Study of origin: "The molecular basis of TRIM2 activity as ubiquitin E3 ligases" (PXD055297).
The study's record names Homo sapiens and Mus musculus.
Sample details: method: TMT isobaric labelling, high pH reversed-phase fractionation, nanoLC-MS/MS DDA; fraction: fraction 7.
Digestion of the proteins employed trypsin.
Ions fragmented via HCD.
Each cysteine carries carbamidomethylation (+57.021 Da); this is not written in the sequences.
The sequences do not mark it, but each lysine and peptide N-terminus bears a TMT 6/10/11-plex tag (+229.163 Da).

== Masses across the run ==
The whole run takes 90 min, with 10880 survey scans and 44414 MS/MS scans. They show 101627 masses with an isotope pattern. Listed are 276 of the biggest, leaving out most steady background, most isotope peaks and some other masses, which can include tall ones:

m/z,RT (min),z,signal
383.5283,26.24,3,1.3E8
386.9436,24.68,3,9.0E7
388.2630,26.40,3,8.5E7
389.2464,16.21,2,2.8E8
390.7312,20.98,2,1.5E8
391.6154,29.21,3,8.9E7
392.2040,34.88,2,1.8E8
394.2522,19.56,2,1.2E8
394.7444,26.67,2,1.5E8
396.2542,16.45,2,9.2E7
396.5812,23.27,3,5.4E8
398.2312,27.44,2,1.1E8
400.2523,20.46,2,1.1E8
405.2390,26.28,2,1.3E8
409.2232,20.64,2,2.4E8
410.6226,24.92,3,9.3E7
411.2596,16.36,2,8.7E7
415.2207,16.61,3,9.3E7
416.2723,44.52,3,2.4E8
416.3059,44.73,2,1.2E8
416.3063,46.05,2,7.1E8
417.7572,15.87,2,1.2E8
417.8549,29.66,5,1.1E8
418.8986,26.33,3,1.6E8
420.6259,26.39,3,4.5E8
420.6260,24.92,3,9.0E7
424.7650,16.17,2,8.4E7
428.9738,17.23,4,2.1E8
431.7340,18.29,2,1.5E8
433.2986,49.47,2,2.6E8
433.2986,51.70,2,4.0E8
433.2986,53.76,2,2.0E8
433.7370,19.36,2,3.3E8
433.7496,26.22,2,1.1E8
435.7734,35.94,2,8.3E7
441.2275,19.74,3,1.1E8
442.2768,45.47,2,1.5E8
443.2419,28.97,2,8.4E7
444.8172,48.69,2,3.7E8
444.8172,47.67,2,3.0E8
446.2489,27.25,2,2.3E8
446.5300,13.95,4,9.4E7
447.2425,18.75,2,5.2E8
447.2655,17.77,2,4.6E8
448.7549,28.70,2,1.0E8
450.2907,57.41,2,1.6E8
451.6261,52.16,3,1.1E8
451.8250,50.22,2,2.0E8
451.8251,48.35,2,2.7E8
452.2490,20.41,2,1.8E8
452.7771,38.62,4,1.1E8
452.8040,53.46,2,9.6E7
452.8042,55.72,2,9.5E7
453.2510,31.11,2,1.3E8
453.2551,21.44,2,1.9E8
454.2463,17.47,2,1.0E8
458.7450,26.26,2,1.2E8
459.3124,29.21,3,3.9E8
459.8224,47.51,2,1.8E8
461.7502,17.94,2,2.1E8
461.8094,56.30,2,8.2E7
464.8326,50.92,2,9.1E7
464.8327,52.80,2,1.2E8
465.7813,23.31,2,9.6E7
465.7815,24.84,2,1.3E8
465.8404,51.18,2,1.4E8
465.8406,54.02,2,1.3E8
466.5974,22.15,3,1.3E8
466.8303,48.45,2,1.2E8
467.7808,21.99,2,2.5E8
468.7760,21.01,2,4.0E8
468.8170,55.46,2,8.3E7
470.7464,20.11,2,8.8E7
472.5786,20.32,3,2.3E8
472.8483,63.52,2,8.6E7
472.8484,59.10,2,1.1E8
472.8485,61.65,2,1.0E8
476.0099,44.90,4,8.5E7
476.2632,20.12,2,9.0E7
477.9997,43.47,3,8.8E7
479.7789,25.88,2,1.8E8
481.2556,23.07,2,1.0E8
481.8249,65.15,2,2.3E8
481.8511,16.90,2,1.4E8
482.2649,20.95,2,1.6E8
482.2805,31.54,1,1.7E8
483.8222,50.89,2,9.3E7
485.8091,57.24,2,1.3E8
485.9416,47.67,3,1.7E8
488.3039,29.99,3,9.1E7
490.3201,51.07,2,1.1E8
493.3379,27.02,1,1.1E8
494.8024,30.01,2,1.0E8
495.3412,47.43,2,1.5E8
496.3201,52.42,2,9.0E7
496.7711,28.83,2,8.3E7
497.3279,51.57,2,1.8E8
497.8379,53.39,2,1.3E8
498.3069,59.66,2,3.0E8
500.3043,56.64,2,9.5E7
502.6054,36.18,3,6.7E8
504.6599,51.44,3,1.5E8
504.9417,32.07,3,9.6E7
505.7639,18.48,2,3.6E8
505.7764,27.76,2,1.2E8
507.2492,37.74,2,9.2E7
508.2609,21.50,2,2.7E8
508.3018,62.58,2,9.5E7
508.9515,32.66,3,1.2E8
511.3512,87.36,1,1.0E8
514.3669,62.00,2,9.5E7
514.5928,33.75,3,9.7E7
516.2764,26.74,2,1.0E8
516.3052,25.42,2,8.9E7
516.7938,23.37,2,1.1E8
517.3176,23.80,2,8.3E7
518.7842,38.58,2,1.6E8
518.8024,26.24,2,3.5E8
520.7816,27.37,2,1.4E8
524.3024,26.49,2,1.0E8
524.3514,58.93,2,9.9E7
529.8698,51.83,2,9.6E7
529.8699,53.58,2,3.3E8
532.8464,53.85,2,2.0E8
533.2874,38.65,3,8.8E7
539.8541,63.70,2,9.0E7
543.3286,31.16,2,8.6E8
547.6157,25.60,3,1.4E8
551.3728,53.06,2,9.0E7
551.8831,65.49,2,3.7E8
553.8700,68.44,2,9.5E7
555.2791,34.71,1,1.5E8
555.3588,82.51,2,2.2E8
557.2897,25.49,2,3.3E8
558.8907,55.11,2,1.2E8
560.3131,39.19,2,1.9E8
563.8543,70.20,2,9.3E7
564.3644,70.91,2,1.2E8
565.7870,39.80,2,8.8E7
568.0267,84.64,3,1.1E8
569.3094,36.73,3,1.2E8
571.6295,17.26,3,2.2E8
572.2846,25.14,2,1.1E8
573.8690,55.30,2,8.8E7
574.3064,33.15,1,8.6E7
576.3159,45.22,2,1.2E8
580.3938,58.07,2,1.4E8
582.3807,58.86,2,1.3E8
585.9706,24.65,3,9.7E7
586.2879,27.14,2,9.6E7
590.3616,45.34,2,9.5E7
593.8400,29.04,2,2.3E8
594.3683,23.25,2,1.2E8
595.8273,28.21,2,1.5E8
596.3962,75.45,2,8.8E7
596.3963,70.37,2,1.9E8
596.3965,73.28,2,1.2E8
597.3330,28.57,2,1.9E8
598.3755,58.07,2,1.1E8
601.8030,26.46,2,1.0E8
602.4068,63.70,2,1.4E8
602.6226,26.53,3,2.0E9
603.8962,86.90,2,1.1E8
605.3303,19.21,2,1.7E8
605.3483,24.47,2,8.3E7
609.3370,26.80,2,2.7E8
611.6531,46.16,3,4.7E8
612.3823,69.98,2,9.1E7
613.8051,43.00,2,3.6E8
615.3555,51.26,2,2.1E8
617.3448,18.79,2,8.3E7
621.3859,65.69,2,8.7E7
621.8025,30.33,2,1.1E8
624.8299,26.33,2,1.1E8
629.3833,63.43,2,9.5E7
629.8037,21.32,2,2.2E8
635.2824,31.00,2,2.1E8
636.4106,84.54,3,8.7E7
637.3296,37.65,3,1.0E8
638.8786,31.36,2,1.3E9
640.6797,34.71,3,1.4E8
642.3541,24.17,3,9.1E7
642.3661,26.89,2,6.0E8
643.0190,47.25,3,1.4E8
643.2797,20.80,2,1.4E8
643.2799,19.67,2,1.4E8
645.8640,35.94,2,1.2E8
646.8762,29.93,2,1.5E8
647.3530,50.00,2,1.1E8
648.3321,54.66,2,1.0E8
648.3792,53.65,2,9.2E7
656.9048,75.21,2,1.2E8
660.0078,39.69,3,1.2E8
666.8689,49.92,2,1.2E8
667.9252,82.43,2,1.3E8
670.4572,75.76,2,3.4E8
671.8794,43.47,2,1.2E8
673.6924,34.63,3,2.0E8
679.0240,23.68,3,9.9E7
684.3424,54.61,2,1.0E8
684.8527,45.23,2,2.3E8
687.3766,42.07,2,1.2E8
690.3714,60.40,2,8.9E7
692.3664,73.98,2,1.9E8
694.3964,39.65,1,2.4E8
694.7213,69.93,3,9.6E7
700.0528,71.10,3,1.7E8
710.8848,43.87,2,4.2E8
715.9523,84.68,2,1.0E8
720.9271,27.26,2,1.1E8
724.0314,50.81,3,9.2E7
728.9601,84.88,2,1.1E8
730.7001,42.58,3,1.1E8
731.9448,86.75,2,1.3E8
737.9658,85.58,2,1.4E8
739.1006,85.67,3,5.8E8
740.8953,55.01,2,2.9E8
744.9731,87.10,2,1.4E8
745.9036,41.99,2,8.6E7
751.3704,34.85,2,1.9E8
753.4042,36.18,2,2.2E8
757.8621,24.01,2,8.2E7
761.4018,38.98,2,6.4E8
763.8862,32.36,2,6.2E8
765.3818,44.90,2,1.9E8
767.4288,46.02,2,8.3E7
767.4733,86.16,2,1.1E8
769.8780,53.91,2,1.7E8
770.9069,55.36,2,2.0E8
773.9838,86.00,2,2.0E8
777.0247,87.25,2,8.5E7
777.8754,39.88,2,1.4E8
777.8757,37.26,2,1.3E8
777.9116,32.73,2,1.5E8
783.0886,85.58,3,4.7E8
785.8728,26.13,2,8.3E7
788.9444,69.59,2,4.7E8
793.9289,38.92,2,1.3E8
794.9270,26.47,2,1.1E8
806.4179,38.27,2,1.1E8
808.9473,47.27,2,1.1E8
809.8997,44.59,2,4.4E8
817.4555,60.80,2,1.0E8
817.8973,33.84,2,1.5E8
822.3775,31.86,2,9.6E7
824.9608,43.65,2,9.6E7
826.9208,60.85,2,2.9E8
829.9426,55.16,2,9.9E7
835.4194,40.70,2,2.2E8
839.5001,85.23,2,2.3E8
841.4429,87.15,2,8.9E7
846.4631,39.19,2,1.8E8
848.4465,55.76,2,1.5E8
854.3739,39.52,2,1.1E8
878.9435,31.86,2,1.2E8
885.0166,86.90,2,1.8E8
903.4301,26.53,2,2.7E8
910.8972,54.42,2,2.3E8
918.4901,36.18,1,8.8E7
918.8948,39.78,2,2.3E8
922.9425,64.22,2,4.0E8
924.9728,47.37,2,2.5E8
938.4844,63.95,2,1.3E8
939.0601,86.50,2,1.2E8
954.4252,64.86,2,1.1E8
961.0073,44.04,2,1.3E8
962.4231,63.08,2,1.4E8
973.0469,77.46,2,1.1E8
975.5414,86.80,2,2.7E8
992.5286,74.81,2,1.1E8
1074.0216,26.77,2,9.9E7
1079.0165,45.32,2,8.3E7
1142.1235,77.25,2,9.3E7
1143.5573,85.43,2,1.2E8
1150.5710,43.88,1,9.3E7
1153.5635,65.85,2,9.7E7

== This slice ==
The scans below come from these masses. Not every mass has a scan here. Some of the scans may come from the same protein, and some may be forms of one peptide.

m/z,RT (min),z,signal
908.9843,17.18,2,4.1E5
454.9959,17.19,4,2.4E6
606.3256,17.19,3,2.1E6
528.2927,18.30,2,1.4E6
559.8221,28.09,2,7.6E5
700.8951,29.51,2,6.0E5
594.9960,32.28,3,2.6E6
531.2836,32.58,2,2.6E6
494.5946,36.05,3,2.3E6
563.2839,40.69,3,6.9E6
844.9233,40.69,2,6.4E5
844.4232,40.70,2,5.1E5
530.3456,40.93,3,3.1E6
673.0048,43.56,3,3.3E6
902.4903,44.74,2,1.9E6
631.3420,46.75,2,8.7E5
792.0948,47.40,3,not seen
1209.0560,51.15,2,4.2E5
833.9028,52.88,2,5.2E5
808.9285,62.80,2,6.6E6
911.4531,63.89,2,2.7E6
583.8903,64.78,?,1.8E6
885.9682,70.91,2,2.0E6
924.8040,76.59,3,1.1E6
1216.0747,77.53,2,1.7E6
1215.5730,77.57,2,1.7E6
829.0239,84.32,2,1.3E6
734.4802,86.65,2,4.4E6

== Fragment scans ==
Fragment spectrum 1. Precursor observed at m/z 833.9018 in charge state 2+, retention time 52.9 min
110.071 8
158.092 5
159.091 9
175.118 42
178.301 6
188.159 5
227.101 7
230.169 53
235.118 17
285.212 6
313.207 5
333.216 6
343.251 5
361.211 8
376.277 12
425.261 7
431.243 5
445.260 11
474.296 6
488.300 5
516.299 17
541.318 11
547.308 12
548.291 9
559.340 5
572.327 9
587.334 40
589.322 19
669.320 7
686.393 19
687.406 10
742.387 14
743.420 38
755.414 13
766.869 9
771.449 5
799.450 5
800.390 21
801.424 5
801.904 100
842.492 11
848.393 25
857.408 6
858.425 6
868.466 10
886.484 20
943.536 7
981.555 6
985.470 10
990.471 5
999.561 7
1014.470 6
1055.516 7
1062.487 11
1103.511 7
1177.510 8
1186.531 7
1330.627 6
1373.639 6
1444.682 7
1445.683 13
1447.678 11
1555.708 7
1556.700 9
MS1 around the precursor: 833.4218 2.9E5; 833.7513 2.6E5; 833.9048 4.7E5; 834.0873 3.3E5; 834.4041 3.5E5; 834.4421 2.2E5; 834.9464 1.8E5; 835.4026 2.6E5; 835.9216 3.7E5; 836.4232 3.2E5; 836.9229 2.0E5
Interpreted peaks:
175.118	y1 +R
548.291	y4 +MIE
848.393	y7 +GNE
1062.487	y9 +VD
1177.510	y10 +D
990.471	b7
158.092	y1-17
541.318	b3-64
755.414	b5-64
858.425	b6-18
1055.516	b8-64
801.904	prec-64^2
230.169	whole tag
Possible peptides:
#1 M(+15.99)LDVDGNEMIER: favoured
#2 MLDVDGNEM(+15.99)IER: outside chance
From: Calcium uptake protein 2, mitochondrial (Micu2, Q8CD10)
Likely co-fragmented peptide: SQAAVGVTPEGTWQDTSELHR [z=3] - y3 425.261, b2 445.260, b3 516.299, b4 587.334, y6 742.387, b6 743.420, b7 842.492, y7 857.408, b8 943.536, y8 985.470, y13 1555.708

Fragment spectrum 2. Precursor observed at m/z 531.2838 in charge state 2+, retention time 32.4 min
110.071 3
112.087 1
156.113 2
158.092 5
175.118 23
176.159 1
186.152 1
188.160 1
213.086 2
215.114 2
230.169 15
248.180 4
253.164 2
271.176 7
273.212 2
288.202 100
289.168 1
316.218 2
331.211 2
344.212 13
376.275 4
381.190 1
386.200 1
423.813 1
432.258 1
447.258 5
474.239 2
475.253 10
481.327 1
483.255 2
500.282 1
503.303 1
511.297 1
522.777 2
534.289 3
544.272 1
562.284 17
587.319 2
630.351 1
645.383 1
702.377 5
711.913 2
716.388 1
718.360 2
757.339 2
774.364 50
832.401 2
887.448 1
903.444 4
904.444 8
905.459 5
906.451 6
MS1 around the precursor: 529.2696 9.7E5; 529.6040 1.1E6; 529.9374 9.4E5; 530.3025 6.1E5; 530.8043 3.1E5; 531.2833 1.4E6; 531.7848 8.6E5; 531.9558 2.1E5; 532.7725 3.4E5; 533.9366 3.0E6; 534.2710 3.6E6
Interpreted peaks:
175.118	y1 +R
288.202	y2 +L
500.282	y4 +PD
587.319	y5 +S
718.360	y6 +M
344.212	b1 +N
475.253	b2 +M
562.284	b3 +S
774.364	b5 +PD
887.448	b6 +L
158.092	y1-17
271.176	y2-17
386.200	y3-17
483.255	y4-17
544.272	b3-18
757.339	b5-17
316.218	a1
447.258	a2
534.289	a3
213.086	int. PD
112.087	immonium R-17
230.169	whole tag
Possible peptides:
#1 NMSPDLR: probable
From: Gamma-adducin (Add3, Q9QYB5)

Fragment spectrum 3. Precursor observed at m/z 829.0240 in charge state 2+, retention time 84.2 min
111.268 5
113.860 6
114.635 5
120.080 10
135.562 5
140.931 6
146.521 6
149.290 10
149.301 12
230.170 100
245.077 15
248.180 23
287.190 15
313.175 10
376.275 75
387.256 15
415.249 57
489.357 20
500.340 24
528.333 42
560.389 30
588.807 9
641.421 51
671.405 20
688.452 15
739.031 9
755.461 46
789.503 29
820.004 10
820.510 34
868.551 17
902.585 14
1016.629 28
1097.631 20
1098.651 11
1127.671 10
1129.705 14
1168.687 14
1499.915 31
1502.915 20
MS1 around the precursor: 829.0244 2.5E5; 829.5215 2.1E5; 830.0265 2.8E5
Interpreted peaks:
376.275	y1 +K
489.357	y2 +L
560.389	y3 +A
688.452	y4 +Q
789.503	y5 +T
902.585	y6 +L
1016.629	y7 +N
1129.705	y8 +L
287.190	b1 +G
415.249	b2 +Q
528.333	b3 +I
641.421	b4 +L
755.461	b5 +N
868.551	b6 +L
1168.687	b9 +TQA
387.256	a2
500.340	a3
820.004	prec-18^2
820.510	prec-17^2
230.170	whole tag
Possible peptides:
#1 GQILNLTQALK: secure
From: Phosphatidylinositol 4-kinase type 2-alpha (Pi4k2a, Q2TBE6)

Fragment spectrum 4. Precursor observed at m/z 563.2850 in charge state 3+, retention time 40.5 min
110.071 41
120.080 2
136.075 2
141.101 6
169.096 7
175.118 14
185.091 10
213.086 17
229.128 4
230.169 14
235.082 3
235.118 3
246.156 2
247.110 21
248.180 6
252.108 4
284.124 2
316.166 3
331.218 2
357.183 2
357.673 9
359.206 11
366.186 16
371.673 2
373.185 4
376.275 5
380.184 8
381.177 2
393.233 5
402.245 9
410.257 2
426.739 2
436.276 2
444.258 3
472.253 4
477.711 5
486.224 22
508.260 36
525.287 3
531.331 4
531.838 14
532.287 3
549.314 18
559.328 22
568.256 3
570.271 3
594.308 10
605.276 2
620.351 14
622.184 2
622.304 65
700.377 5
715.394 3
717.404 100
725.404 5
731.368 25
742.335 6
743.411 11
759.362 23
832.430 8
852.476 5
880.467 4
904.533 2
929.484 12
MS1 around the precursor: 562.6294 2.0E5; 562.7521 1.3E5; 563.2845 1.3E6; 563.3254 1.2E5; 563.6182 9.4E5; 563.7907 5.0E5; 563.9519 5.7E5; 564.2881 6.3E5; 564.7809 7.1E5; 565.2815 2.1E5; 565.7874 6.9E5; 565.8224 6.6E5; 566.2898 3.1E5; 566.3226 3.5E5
Interpreted peaks:
175.118	y1 +R
246.156	y2 +A
402.245	y4 +GV
549.314	y5 +F
620.351	y6 +A
717.404	y7 +P
359.206	y7^2
832.430	y8 +D
929.484	y9 +P
393.233	b1 +Y
508.260	b2 +D
622.304	b3 +N
759.362	b4 +H
380.184	b4^2
486.224	b6^2 +PD
570.271	b8^2 +PA
229.128	y2-17
532.287	y5-17
700.377	y7-17
605.276	b3-17
742.335	b4-17
371.673	b4-17^2
477.711	b6-17^2
594.308	a3
731.368	a4
141.101	int. PA-28
169.096	int. PA
185.091	int. PD-28
213.086	int. PD
235.118	int. HP
252.108	int. NH
284.124	int. DPA
316.166	int. PAF
373.185	int. PAFG
381.177	int. PDPA
472.253	int. PAFGV
110.071	immonium H
120.080	immonium F
136.075	immonium Y
230.169	whole tag
Possible peptides:
#1 YDNHPDPAFGVAR: secure
From: Tripartite motif-containing protein 67 (Trim67, Q505D9) (or a close relative)

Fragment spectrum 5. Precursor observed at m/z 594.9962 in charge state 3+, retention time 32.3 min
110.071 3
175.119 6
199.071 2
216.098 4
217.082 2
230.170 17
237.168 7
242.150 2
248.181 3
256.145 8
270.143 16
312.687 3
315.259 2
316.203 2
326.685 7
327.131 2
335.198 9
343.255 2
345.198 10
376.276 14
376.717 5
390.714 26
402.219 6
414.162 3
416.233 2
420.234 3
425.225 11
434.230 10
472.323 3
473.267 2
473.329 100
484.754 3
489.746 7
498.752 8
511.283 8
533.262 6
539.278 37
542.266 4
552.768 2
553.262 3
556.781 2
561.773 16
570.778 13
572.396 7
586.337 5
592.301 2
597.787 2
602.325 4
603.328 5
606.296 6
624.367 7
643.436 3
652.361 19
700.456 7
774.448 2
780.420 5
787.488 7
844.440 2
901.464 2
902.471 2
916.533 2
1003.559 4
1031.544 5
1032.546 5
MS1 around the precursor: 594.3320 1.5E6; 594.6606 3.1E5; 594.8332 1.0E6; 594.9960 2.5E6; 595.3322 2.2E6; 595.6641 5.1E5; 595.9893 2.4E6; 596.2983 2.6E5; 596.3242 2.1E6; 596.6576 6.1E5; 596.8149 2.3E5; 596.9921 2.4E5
Interpreted peaks:
376.276	y1 +K
473.329	y2 +P
237.168	y2^2
572.396	y3 +V
643.436	y4 +A
700.456	y5 +G
787.488	y6 +S
916.533	y7 +E
1003.559	y8 +S
345.198	b1 +N(+0.98)
402.219	b2 +G
539.278	b3 +H
270.143	b3^2
652.361	b4 +L
326.685	b4^2
780.420	b5 +Q
390.714	b5^2
434.230	b6^2 +S
498.752	b7^2 +E
542.266	b8^2 +S
570.778	b9^2 +G
606.296	b10^2 +A
425.225	b6-18^2
489.746	b7-18^2
533.262	b8-18^2
561.773	b9-18^2
597.787	b10-17^2
511.283	a3
624.367	a4
199.071	int. SE-18
216.098	int. QS
217.082	int. SE
242.150	int. LQ
110.071	immonium H
230.170	whole tag
Possible peptides:
#1 N(+0.98)GHLQSESGAVPK: secure
From: Spastin (Spast, Q9QYY8)

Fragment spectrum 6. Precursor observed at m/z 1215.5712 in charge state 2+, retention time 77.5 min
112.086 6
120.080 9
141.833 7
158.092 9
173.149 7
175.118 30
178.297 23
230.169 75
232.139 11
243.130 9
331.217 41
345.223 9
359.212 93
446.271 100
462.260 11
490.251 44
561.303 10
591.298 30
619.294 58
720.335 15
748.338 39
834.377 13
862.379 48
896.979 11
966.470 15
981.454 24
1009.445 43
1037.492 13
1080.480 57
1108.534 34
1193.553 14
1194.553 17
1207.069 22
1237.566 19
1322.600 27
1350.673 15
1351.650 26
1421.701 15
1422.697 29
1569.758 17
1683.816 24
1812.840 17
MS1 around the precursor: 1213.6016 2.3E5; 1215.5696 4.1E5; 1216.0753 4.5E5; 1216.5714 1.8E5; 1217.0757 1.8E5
Interpreted peaks:
175.118	y1 +R
232.139	y2 +G
345.223	y3 +I
446.271	y4 +T
561.303	y5 +D
966.470	y8 +NYQ
1037.492	y9 +A
1108.534	y10 +A
1237.566	y11 +E
1350.673	y12 +L
1421.701	y13 +A
359.212	b1 +E
490.251	b2 +M
619.294	b3 +E
748.338	b4 +E
862.379	b5 +N
1009.445	b6 +F
1080.480	b7 +A
1193.553	b8 +L
1322.600	b9 +E
158.092	y1-17
331.217	a1
462.260	a2
591.298	a3
981.454	a6
1207.069	prec-17^2
112.086	immonium R-17
120.080	immonium F
230.169	whole tag
1194.553	b8 M+1
Possible peptides:
#1 EMEENFALEAANYQDTIGR: secure
From: Vimentin (Vim, P20152)

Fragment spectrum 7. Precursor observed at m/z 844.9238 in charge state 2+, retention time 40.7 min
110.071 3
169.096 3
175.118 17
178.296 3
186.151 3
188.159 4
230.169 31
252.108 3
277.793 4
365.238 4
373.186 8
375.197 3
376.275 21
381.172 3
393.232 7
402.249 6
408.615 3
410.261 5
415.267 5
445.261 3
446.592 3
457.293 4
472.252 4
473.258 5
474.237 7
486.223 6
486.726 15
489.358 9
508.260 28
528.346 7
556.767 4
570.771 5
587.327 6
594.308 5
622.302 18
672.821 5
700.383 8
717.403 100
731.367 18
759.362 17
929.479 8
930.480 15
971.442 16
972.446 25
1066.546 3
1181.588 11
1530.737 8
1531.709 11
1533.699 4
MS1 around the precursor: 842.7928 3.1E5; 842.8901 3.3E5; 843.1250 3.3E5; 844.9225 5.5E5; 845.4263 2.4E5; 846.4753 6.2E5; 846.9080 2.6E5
Interpreted peaks:
175.118	y1 +R
402.249	y4 +GVA
717.403	y7 +PAF
929.479	y9 +PD
1066.546	y10 +H
393.232	b1 +Y
508.260	b2 +D
622.302	b3 +N
759.362	b4 +H
971.442	b6 +PD
486.223	b6^2
700.383	y7-17
365.238	a1
594.308	a3
731.367	a4
169.096	int. PA
252.108	int. NH
373.186	int. PAFG
472.252	int. PAFGV
110.071	immonium H
230.169	whole tag
486.726	b6^2 M+1
930.480	y9 M+1
972.446	b6 M+1
Possible peptides:
#1 YDNHPDPAFGVAR selected as M+1: secure
From: Tripartite motif-containing protein 67 (Trim67, Q505D9) (or a close relative)

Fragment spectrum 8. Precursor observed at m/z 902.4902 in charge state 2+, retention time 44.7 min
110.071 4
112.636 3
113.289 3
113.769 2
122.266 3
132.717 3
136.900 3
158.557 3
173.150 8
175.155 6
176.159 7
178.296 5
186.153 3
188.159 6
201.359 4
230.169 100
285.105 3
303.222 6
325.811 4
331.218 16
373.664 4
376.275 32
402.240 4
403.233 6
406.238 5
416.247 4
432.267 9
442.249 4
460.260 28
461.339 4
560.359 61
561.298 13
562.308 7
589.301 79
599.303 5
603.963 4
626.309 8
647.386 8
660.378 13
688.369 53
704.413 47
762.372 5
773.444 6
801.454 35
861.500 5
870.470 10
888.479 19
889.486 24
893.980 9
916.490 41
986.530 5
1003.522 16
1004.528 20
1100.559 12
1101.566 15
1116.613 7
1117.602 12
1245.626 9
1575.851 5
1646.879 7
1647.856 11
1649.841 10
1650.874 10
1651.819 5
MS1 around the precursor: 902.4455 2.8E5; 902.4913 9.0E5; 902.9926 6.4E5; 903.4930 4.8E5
Interpreted peaks:
376.275	y1 +K
560.359	y3 +PS
647.386	y4 +S
704.413	y5 +G
916.490	y7 +PD
1003.522	y8 +S
1116.613	y9 +L
331.218	b1 +T
460.260	b2 +E
589.301	b3 +E
688.369	b4 +V
801.454	b5 +L
888.479	b6 +S
1100.559	b8 +PD
442.249	b2-18
870.470	b6-18
303.222	a1
432.267	a2
660.378	a4
893.980	prec-17^2
230.169	whole tag
1004.528	y8 M+1
1101.566	b8 M+1
Possible peptides:
#1 TEEVLSPDGSPSK: secure
From: Gamma-adducin (Add3, Q9QYB5)

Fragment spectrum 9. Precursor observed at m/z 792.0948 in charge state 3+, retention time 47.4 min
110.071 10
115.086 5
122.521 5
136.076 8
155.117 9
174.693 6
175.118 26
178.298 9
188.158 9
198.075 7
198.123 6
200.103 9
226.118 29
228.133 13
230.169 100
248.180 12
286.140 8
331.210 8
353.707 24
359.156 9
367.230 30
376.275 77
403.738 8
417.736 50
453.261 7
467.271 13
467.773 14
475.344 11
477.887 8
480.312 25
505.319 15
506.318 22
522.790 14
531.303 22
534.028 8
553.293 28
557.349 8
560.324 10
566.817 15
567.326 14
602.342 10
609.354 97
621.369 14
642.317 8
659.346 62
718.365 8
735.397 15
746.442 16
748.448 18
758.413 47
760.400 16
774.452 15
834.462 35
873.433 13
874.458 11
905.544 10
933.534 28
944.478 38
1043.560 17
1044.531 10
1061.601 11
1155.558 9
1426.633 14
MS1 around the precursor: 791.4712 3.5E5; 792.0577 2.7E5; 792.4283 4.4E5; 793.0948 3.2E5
Interpreted peaks: none made
Possible peptides: no peptide assigned

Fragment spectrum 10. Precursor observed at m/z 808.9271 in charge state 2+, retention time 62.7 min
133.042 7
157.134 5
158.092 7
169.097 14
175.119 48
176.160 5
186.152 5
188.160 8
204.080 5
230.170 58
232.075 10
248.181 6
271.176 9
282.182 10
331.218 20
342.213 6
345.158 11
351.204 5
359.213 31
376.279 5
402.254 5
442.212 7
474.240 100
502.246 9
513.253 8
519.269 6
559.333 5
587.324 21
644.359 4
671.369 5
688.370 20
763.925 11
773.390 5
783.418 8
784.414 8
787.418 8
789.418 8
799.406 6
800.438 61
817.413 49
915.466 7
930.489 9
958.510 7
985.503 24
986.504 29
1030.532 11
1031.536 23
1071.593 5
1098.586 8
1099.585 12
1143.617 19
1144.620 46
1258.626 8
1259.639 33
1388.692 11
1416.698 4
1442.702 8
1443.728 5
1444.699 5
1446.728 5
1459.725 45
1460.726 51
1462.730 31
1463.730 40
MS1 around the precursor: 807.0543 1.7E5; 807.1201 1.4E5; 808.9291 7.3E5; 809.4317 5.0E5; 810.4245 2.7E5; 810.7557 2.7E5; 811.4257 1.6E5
Interpreted peaks:
175.119	y1 +R
519.269	y4 +CAL
800.438	y7 +PAI
1030.532	y9 +TE
1143.617	y10 +I
359.213	b1 +E
474.240	b2 +D
587.324	b3 +I
688.370	b4 +T
817.413	b5 +E
985.503	b7 +PA
1098.586	b8 +I
1258.626	b9 +C
158.092	y1-17
271.176	y2-17
342.213	y3-17
502.246	y4-17
783.418	y7-17
799.406	b5-18
331.218	a1
559.333	a3
789.418	a5
169.097	int. PA
204.080	int. CA-28
232.075	int. CA
282.182	int. PAI
345.158	int. AIC
442.212	int. PAIC
133.042	immonium C(cam)
230.170	whole tag
986.504	b7 M+1
Possible peptides:
#1 EDITEPAICALR: secure
From: Catenin beta-1 (Ctnnb1, Q02248)

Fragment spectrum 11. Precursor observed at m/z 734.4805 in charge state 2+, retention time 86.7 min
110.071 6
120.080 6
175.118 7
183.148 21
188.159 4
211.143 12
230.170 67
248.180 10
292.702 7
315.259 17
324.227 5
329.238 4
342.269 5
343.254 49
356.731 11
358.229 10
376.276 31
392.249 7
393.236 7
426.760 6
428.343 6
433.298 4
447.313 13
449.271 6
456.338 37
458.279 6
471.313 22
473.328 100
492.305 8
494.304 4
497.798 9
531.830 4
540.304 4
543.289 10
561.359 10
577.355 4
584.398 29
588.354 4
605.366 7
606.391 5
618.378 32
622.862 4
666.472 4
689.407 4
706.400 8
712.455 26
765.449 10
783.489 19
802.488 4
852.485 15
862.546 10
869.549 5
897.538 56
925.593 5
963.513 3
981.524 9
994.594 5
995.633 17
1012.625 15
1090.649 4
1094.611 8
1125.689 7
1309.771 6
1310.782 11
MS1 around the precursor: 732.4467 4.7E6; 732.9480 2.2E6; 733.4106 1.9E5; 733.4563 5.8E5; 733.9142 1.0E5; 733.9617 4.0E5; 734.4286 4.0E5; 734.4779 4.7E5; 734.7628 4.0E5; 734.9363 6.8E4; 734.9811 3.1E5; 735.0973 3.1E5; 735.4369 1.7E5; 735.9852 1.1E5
Interpreted peaks:
376.276	y1 +K
473.328	y2 +P
588.354	y3 +D
689.407	y4 +T
802.488	y5 +L
1012.625	y7 +PL
343.254	b1 +I
456.338	b2 +I
666.472	b4 +PL
995.633	b7 +LTD
393.236	y5-17^2
315.259	a1
428.343	a2
324.227	int. IPL
540.304	int. PLLTD
230.170	whole tag
Possible peptides:
#1 IIPLLTDPK: secure
From: Epoxide hydrolase 1 (Ephx1, Q9D379)

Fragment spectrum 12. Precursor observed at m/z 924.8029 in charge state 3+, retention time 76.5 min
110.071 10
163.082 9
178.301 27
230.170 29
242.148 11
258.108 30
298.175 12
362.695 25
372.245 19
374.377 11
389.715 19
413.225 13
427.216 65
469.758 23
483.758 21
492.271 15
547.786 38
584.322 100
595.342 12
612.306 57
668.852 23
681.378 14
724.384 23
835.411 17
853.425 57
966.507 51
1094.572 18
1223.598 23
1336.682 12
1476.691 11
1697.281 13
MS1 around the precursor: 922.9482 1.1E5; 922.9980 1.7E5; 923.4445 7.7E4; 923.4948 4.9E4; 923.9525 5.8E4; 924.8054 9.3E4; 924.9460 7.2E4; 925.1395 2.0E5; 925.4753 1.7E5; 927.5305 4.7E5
Interpreted peaks:
595.342	b3 +LHD
298.175	b3^2
724.384	b4 +E
362.695	b4^2
853.425	b5 +E
427.216	b5^2
966.507	b6 +I
483.758	b6^2
1094.572	b7 +Q
547.786	b7^2
1223.598	b8 +E
612.306	b8^2
1336.682	b9 +L
668.852	b9^2
835.411	b5-18
242.148	int. IQ
258.108	int. QE
110.071	immonium H
230.170	whole tag
Possible peptides:
#1 LHDEEIQELQAQIQEQHVQID: probable
From: Vimentin (Vim, P20152)

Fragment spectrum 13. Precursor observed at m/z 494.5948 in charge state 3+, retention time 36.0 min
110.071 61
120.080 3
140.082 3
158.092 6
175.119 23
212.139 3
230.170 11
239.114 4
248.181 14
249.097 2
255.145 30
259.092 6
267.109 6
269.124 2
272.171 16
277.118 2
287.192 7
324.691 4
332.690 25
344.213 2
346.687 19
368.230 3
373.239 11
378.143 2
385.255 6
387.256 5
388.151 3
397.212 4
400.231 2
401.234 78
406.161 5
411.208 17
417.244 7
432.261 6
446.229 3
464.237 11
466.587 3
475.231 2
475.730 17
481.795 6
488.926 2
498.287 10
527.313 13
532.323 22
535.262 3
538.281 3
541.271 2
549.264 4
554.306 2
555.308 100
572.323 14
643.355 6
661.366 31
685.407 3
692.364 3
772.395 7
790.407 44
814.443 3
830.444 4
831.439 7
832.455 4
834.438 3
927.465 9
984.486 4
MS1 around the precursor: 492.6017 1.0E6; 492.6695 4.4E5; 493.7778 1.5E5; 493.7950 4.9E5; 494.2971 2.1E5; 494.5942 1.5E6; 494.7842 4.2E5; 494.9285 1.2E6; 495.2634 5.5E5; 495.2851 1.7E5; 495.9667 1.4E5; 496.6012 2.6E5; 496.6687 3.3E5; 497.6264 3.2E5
Interpreted peaks:
175.119	y1 +R
272.171	y2 +P
385.255	y3 +L
532.323	y4 +F
661.366	y5 +E
790.407	y6 +E
927.465	y7 +H
464.237	y7^2
984.486	y8 +G
541.271	y9^2 +P
287.192	b1 +G
401.234	b2 +N
498.287	b3 +P
555.308	b4 +G
692.364	b5 +H
346.687	b5^2
411.208	b6^2 +E
475.730	b7^2 +E
549.264	b8^2 +F
158.092	y1-17
255.145	y2-17
368.230	y3-17
643.355	y5-18
772.395	y6-18
538.281	b4-17
373.239	a2
527.313	a4
239.114	int. HE-28
249.097	int. HE-18
259.092	int. EE
267.109	int. HE
269.124	int. NPG
277.118	int. EF
388.151	int. EEF-18
406.161	int. EEF
110.071	immonium H
120.080	immonium F
230.170	whole tag
Possible peptides:
#1 GNPGHEEFLPR: secure
From: Ubiquitin-like modifier-activating enzyme 6 (Uba6, Q8C7R4)

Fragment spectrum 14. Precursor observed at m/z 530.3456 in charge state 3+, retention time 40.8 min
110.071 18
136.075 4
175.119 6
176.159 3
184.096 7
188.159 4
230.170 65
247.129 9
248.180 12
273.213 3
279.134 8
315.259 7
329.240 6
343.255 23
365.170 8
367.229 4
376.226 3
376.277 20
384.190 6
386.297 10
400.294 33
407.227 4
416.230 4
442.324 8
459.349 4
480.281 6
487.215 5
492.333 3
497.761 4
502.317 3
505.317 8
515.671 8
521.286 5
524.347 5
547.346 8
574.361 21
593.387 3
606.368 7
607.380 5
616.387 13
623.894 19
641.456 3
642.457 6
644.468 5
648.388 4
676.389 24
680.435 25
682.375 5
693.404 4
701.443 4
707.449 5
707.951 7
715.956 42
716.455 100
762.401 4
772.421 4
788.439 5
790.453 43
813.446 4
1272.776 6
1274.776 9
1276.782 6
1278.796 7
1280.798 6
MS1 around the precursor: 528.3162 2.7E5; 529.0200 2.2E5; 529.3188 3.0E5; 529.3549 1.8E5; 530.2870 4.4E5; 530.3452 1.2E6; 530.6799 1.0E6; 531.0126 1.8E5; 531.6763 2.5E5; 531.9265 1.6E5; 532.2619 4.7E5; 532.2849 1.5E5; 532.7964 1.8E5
Interpreted peaks:
376.277	y1 +K
505.317	y2 +E
606.368	y3 +T
693.404	y4 +S
790.453	y5 +P
574.361	y6^2 +K
623.894	y7^2 +V
343.255	b1 +L
442.324	b2 +V
400.294	b3^2 +K
492.333	b5^2 +PS
607.380	b7^2 +TE
315.259	a1
524.347	prec-18^3
230.170	whole tag
Possible peptides:
#1 LVKPSTEK: secure
From: Ubiquitin-like modifier-activating enzyme 6 (Uba6, Q8C7R4)

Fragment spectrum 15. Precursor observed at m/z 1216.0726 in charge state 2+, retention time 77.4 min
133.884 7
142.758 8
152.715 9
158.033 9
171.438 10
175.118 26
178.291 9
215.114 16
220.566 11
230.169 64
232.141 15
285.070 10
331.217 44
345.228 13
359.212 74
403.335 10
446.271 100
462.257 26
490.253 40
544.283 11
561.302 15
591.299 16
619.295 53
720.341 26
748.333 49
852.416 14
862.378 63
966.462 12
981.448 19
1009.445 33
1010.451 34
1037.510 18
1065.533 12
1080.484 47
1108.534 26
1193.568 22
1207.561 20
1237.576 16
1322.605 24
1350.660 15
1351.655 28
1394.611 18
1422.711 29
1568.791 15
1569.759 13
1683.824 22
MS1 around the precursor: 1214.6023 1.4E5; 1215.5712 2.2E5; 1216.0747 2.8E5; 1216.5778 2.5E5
Interpreted peaks:
175.118	y1 +R
232.141	y2 +G
345.228	y3 +I
446.271	y4 +T
561.302	y5 +D
852.416	y7 +YQ
966.462	y8 +N
1108.534	y10 +AA
1237.576	y11 +E
1350.660	y12 +L
359.212	b1 +E
490.253	b2 +M
619.295	b3 +E
748.333	b4 +E
862.378	b5 +N
1009.445	b6 +F
1080.484	b7 +A
1193.568	b8 +L
1322.605	b9 +E
215.114	y2-17
331.217	a1
462.257	a2
591.299	a3
720.341	a4
981.448	a6
230.169	whole tag
1010.451	b6 M+1
1351.655	y12 M+1
Possible peptides:
#1 EMEENFALEAANYQDTIGR selected as M+1: probable
From: Vimentin (Vim, P20152)

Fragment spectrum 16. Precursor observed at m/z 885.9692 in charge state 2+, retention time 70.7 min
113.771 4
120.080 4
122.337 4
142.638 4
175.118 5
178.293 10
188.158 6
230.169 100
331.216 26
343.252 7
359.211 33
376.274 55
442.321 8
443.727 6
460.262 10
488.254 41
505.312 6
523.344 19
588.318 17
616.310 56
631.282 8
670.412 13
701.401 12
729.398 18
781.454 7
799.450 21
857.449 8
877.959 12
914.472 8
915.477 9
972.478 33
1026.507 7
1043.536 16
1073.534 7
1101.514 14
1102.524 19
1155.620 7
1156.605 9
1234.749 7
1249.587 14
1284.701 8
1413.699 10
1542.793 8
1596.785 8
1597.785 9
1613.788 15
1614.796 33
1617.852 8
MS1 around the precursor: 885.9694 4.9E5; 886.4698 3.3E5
Interpreted peaks:
376.274	y1 +K
523.344	y2 +F
670.412	y3 +F
799.450	y4 +E
914.472	y5 +D
1155.620	y7 +IQ
359.211	b1 +E
488.254	b2 +E
616.310	b3 +Q
729.398	b4 +I
857.449	b5 +Q
972.478	b6 +D
1101.514	b7 +E
781.454	y4-18
331.216	a1
460.262	a2
588.318	a3
701.401	a4
120.080	immonium F
230.169	whole tag
915.477	y5 M+1
Possible peptides:
#1 EEQIQDEFFK: secure
From: Damage-control phosphatase ARMT1 (Armt1, A6H630)

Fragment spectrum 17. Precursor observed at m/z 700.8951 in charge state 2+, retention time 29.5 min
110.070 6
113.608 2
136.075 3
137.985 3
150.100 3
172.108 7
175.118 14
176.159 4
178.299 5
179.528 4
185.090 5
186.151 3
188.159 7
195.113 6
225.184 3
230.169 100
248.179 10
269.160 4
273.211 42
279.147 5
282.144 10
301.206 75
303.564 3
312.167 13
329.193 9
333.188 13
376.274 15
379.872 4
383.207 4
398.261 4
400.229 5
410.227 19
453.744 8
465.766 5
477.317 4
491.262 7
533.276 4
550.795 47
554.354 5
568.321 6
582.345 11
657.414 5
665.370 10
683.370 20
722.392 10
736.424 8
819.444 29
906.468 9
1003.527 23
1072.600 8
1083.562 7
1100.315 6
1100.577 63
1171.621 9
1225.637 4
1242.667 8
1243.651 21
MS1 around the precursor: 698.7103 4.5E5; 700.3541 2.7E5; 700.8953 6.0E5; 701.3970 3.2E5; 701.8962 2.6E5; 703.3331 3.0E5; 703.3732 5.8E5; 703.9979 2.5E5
Interpreted peaks:
175.118	y1 +R
329.193	y3 +PG
400.229	y4 +A
568.321	y6 +PA
665.370	y7 +P
333.188	y7^2
722.392	y8 +G
819.444	y9 +P
410.227	y9^2
906.468	y10 +S
453.744	y10^2
1003.527	y11 +P
1100.577	y12 +P
550.795	y12^2
301.206	b1 +A
398.261	b2 +P
582.345	b4 +PS
736.424	b6 +PG
1072.600	b10
312.167	y3-17
383.207	y4-17
1083.562	y12-17
273.211	a1
185.090	int. PS
195.113	int. PP
282.144	int. PPS
491.262	int. PGPPAA
230.169	whole tag
Possible peptides:
#1 APPSPGPPAAPGR: secure
From: Microtubule cross-linking factor 1 (Mtcl1, Q3UHU5)

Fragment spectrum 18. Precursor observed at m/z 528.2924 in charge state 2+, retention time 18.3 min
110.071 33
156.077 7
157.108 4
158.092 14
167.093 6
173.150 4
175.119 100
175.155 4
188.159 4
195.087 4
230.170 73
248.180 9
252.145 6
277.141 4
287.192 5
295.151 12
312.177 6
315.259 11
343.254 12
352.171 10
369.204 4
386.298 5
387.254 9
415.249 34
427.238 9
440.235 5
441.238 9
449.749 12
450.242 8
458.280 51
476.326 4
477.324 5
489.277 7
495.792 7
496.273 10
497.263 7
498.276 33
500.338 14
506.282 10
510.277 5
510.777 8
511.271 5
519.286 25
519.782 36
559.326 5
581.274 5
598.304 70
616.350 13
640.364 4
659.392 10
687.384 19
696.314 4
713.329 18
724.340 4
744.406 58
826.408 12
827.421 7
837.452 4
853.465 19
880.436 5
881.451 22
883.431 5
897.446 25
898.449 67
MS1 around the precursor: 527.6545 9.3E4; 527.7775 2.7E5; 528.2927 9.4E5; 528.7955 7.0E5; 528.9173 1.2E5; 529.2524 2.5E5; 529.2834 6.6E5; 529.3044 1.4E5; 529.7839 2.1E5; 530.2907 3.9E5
Interpreted peaks:
175.119	y1 +R
312.177	y2 +H
369.204	y3 +G
440.235	y4 +A
497.263	y5 +G
598.304	y6 +T
713.329	y7 +D
343.254	b1 +L
458.280	b2 +D
559.326	b3 +T
616.350	b4 +G
687.384	b5 +A
744.406	b6 +G
441.238	b7^2 +H
157.108	y1-18
158.092	y1-17
295.151	y2-17
352.171	y3-17
581.274	y6-17
696.314	y7-17
315.259	a1
659.392	a5
519.286	prec-18^2
519.782	prec-17^2
167.093	int. GH-28
195.087	int. GH
110.071	immonium H
230.170	whole tag
Possible peptides:
#1 LDTGAGHR: secure
From: 2-aminoethanethiol dioxygenase (Ado, Q6PDY2)

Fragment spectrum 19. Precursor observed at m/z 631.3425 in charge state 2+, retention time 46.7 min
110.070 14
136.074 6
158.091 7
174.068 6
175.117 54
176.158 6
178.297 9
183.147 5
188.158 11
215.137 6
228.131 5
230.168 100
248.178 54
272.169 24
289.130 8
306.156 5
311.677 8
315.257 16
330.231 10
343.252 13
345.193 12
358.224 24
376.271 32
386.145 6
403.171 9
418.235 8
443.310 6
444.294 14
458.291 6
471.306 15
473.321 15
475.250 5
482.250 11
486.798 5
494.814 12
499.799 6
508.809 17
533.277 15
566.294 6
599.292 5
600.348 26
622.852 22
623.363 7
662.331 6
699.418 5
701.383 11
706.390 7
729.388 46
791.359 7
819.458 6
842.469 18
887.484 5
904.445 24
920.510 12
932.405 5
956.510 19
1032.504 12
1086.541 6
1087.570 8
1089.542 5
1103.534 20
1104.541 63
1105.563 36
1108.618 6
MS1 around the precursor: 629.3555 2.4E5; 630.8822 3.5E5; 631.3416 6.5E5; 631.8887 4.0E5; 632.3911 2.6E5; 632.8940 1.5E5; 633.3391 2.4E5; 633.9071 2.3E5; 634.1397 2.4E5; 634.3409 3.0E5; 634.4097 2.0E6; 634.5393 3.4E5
Interpreted peaks:
175.117	y1 +R
306.156	y2 +M
533.277	y4 +IN
662.331	y5 +E
791.359	y6 +E
904.445	y7 +L
358.224	b1 +Q
471.306	b2 +L
600.348	b3 +E
729.388	b4 +E
842.469	b5 +I
956.510	b6 +N
158.091	y1-17
289.130	y2-17
403.171	y3-17
330.231	a1
443.310	a2
230.168	whole tag
Possible peptides:
#1 QLEEINMR: secure
From: Protein AMN1 homolog (Amn1, B8JKV0)

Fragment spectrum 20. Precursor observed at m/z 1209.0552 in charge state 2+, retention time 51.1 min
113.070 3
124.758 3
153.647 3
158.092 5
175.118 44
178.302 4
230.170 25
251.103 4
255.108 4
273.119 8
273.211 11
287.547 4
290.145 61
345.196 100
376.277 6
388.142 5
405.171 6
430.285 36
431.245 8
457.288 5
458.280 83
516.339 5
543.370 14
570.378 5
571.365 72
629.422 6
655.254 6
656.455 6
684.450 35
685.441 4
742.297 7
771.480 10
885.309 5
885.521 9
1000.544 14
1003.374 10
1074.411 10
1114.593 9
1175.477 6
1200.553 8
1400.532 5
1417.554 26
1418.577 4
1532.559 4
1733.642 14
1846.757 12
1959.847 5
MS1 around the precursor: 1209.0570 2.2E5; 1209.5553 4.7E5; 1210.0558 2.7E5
Interpreted peaks:
175.118	y1 +R
290.145	y2 +D
405.171	y3 +D
742.297	y6 +SSY
1003.374	y8 +TC
1074.411	y9 +A
1417.554	y12 +NQT
1733.642	y15 +SND
1846.757	y16 +L
1959.847	y17 +I
345.196	b1 +D
458.280	b2 +I
571.365	b3 +I
684.450	b4 +L
771.480	b5 +S
885.521	b6 +N
1000.544	b7 +D
1114.593	b8 +N
158.092	y1-17
273.119	y2-17
388.142	y3-17
885.309	y7-17
1400.532	y12-17
430.285	a2
543.370	a3
656.455	a4
1200.553	prec-17^2
251.103	int. SY
230.170	whole tag
Possible peptides:
#1 DIILSNDNQTATCSSYDDR: secure
From: Tripartite motif-containing protein 67 (Trim67, Q505D9)

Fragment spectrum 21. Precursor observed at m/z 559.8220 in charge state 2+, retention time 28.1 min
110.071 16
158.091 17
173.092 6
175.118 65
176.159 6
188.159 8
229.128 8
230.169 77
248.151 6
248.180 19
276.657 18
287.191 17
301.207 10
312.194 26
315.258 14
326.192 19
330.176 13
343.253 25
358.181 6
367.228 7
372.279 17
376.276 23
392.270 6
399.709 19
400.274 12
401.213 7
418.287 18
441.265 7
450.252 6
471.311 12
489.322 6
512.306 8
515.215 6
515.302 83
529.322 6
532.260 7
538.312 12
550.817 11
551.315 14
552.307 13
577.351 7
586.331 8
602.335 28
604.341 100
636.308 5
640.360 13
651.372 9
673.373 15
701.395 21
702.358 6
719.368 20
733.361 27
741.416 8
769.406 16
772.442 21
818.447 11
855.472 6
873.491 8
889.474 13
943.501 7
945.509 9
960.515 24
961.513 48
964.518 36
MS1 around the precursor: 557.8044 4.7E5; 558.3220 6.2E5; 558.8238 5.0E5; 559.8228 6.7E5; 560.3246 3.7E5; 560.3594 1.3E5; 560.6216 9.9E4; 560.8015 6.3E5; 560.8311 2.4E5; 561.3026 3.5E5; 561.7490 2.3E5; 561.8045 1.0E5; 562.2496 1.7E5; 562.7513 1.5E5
Interpreted peaks:
175.118	y1 +R
604.341	y6
719.368	y7 +N(+0.98)
287.191	b1 +G
400.274	b2 +L
515.302	b3 +N(+0.98)
602.335	b4 +S
701.395	b5 +V
772.442	b6 +A
873.491	b7 +T
158.091	y1-17
229.128	y2-17
330.176	y3-17
401.213	y4-17
586.331	y6-18
855.472	b7-18
372.279	a2
550.817	prec-18^2
551.315	prec-17^2
173.092	int. AT
230.169	whole tag
Possible peptides:
#1 GLN(+0.98)SVATAR: secure
From: Epoxide hydrolase 1 (Ephx1, Q9D379)

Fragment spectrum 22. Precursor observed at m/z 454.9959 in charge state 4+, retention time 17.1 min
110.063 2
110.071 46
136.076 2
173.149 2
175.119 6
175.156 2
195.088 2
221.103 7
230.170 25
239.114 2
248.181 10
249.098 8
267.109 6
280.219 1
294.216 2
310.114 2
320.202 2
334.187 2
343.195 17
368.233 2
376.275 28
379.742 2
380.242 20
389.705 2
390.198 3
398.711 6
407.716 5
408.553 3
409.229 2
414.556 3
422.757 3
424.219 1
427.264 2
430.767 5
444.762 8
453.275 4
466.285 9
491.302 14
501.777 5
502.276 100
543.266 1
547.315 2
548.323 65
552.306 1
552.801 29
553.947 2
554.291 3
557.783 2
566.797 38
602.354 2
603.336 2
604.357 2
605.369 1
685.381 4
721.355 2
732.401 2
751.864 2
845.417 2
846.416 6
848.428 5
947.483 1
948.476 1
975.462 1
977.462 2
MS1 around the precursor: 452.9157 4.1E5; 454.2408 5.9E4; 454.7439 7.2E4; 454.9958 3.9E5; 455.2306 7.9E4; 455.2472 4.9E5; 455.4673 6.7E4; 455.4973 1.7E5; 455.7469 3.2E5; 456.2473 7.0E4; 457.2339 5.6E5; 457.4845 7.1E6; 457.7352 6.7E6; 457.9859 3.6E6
Interpreted peaks:
376.275	y1 +K
491.302	y2 +D
548.323	y3 +G
685.381	y4 +H
343.195	y4^2
407.716	y5^2 +E
294.216	b1^2 +K
380.242	b3^2 +GD
444.762	b4^2 +E
502.276	b5^2 +D
566.797	b6^2 +E
721.355	b9^2 +HGD
334.187	y4-18^2
398.711	y5-18^2
195.088	int. HG
239.114	int. EH-28
249.098	int. EH-18
267.109	int. EH
310.114	int. HGD
110.071	immonium H
230.170	whole tag
Possible peptides:
#1 KGDEDEHGDK: secure
From: Probable ATP-dependent RNA helicase DDX23 (Ddx23, D3Z0M9)

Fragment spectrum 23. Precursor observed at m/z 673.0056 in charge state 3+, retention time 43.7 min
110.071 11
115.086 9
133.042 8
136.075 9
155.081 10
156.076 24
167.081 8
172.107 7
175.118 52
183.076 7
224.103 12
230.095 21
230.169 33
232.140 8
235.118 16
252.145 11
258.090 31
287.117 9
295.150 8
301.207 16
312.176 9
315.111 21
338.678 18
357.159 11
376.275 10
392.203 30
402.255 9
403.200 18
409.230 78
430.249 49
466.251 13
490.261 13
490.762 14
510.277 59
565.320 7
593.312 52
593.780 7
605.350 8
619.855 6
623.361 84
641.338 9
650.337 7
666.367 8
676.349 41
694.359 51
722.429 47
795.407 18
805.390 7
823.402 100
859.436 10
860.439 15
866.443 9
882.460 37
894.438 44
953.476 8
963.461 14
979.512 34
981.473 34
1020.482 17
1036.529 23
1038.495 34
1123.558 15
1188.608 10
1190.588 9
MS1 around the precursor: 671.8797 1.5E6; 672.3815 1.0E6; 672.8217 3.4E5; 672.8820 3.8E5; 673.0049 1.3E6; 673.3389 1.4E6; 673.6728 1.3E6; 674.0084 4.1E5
Interpreted peaks:
175.118	y1 +R
312.176	y2 +H
409.230	y3 +P
510.277	y4 +T
623.361	y5 +L
722.429	y6 +V
882.460	y7 +C
979.512	y8 +P
490.261	y8^2
1036.529	y9 +G
1123.558	y10 +S
301.207	b1 +A
430.249	b2 +E
593.312	b3 +Y
694.359	b4 +T
823.402	b5 +E
894.438	b6 +A
981.473	b7 +S
1038.495	b8 +G
295.150	y2-17
392.203	y3-17
605.350	y5-18
676.349	b4-18
805.390	b5-18
963.461	b7-18
1020.482	b8-18
402.255	a2
565.320	a3
666.367	a4
795.407	a5
866.443	a6
953.476	a7
155.081	int. GP
230.095	int. PC-28
235.118	int. PH
258.090	int. PC
315.111	int. GPC
357.159	int. PCV
110.071	immonium H
133.042	immonium C(cam)
136.075	immonium Y
230.169	whole tag
490.762	y8^2 M+1
Possible peptides:
#1 AEYTEASGPCVLTPHR: secure
From: 2-aminoethanethiol dioxygenase (Ado, Q6PDY2)

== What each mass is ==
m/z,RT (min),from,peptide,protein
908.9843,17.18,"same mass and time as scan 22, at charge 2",KGDEDEHGDK,Ddx23
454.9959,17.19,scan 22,KGDEDEHGDK,Ddx23
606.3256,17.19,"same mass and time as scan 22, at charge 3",KGDEDEHGDK,Ddx23
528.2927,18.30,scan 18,LDTGAGHR,Ado
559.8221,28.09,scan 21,GLN(+0.98)SVATAR,Ephx1
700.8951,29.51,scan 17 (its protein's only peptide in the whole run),APPSPGPPAAPGR,Mtcl1 (rests on one peptide)
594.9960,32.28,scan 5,N(+0.98)GHLQSESGAVPK,Spast
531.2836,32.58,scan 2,NMSPDLR,Add3
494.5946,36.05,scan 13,GNPGHEEFLPR,Uba6
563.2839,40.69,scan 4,YDNHPDPAFGVAR,Trim67 (or a close relative)
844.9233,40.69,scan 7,YDNHPDPAFGVAR selected as M+1,Trim67 (or a close relative)
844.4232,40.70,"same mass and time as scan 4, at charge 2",YDNHPDPAFGVAR,Trim67 (or a close relative)
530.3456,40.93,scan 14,LVKPSTEK,Uba6
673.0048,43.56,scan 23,AEYTEASGPCVLTPHR,Ado
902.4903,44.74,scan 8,TEEVLSPDGSPSK,Add3
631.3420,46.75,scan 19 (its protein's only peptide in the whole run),QLEEINMR,Amn1 (rests on one peptide)
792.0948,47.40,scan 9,unknown,-
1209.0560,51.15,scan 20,DIILSNDNQTATCSSYDDR,Trim67
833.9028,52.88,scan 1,M(+15.99)LDVDGNEMIER (site uncertain),Micu2
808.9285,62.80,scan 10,EDITEPAICALR,Ctnnb1
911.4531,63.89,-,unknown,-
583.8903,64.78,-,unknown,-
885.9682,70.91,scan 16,EEQIQDEFFK,Armt1
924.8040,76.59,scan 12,LHDEEIQELQAQIQEQHVQID,Vim
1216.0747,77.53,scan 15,EMEENFALEAANYQDTIGR selected as M+1,Vim
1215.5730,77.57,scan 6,EMEENFALEAANYQDTIGR,Vim
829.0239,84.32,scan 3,GQILNLTQALK,Pi4k2a
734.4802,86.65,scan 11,IIPLLTDPK,Ephx1

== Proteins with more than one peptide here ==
- Scans 2 and 8: 2 peptides of Gamma-adducin (Add3, Q9QYB5). These scans cover residues 40-46 and 668-680 of its 706 residues.
- Scans 4, 7 and 20: 2 peptides of Tripartite motif-containing protein 67 (Trim67, Q505D9). These scans cover residues 605-623 and 645-657 of its 768 residues. 1 of the peptides could also come from a close relative.
- Scans 6, 12 and 15: 2 peptides of Vimentin (Vim, P20152). These scans cover residues 237-257 and 346-364 of its 466 residues.
- Scans 11 and 21: 2 peptides of Epoxide hydrolase 1 (Ephx1, Q9D379). These scans cover residues 160-168 and 198-206 of its 455 residues.
- Scans 13 and 14: 2 peptides of Ubiquitin-like modifier-activating enzyme 6 (Uba6, Q8C7R4). These scans cover residues 429-439 and 1012-1019 of its 1053 residues.
- Scans 18 and 23: 2 peptides of 2-aminoethanethiol dioxygenase (Ado, Q6PDY2). These scans cover residues 124-131 and 160-175 of its 256 residues.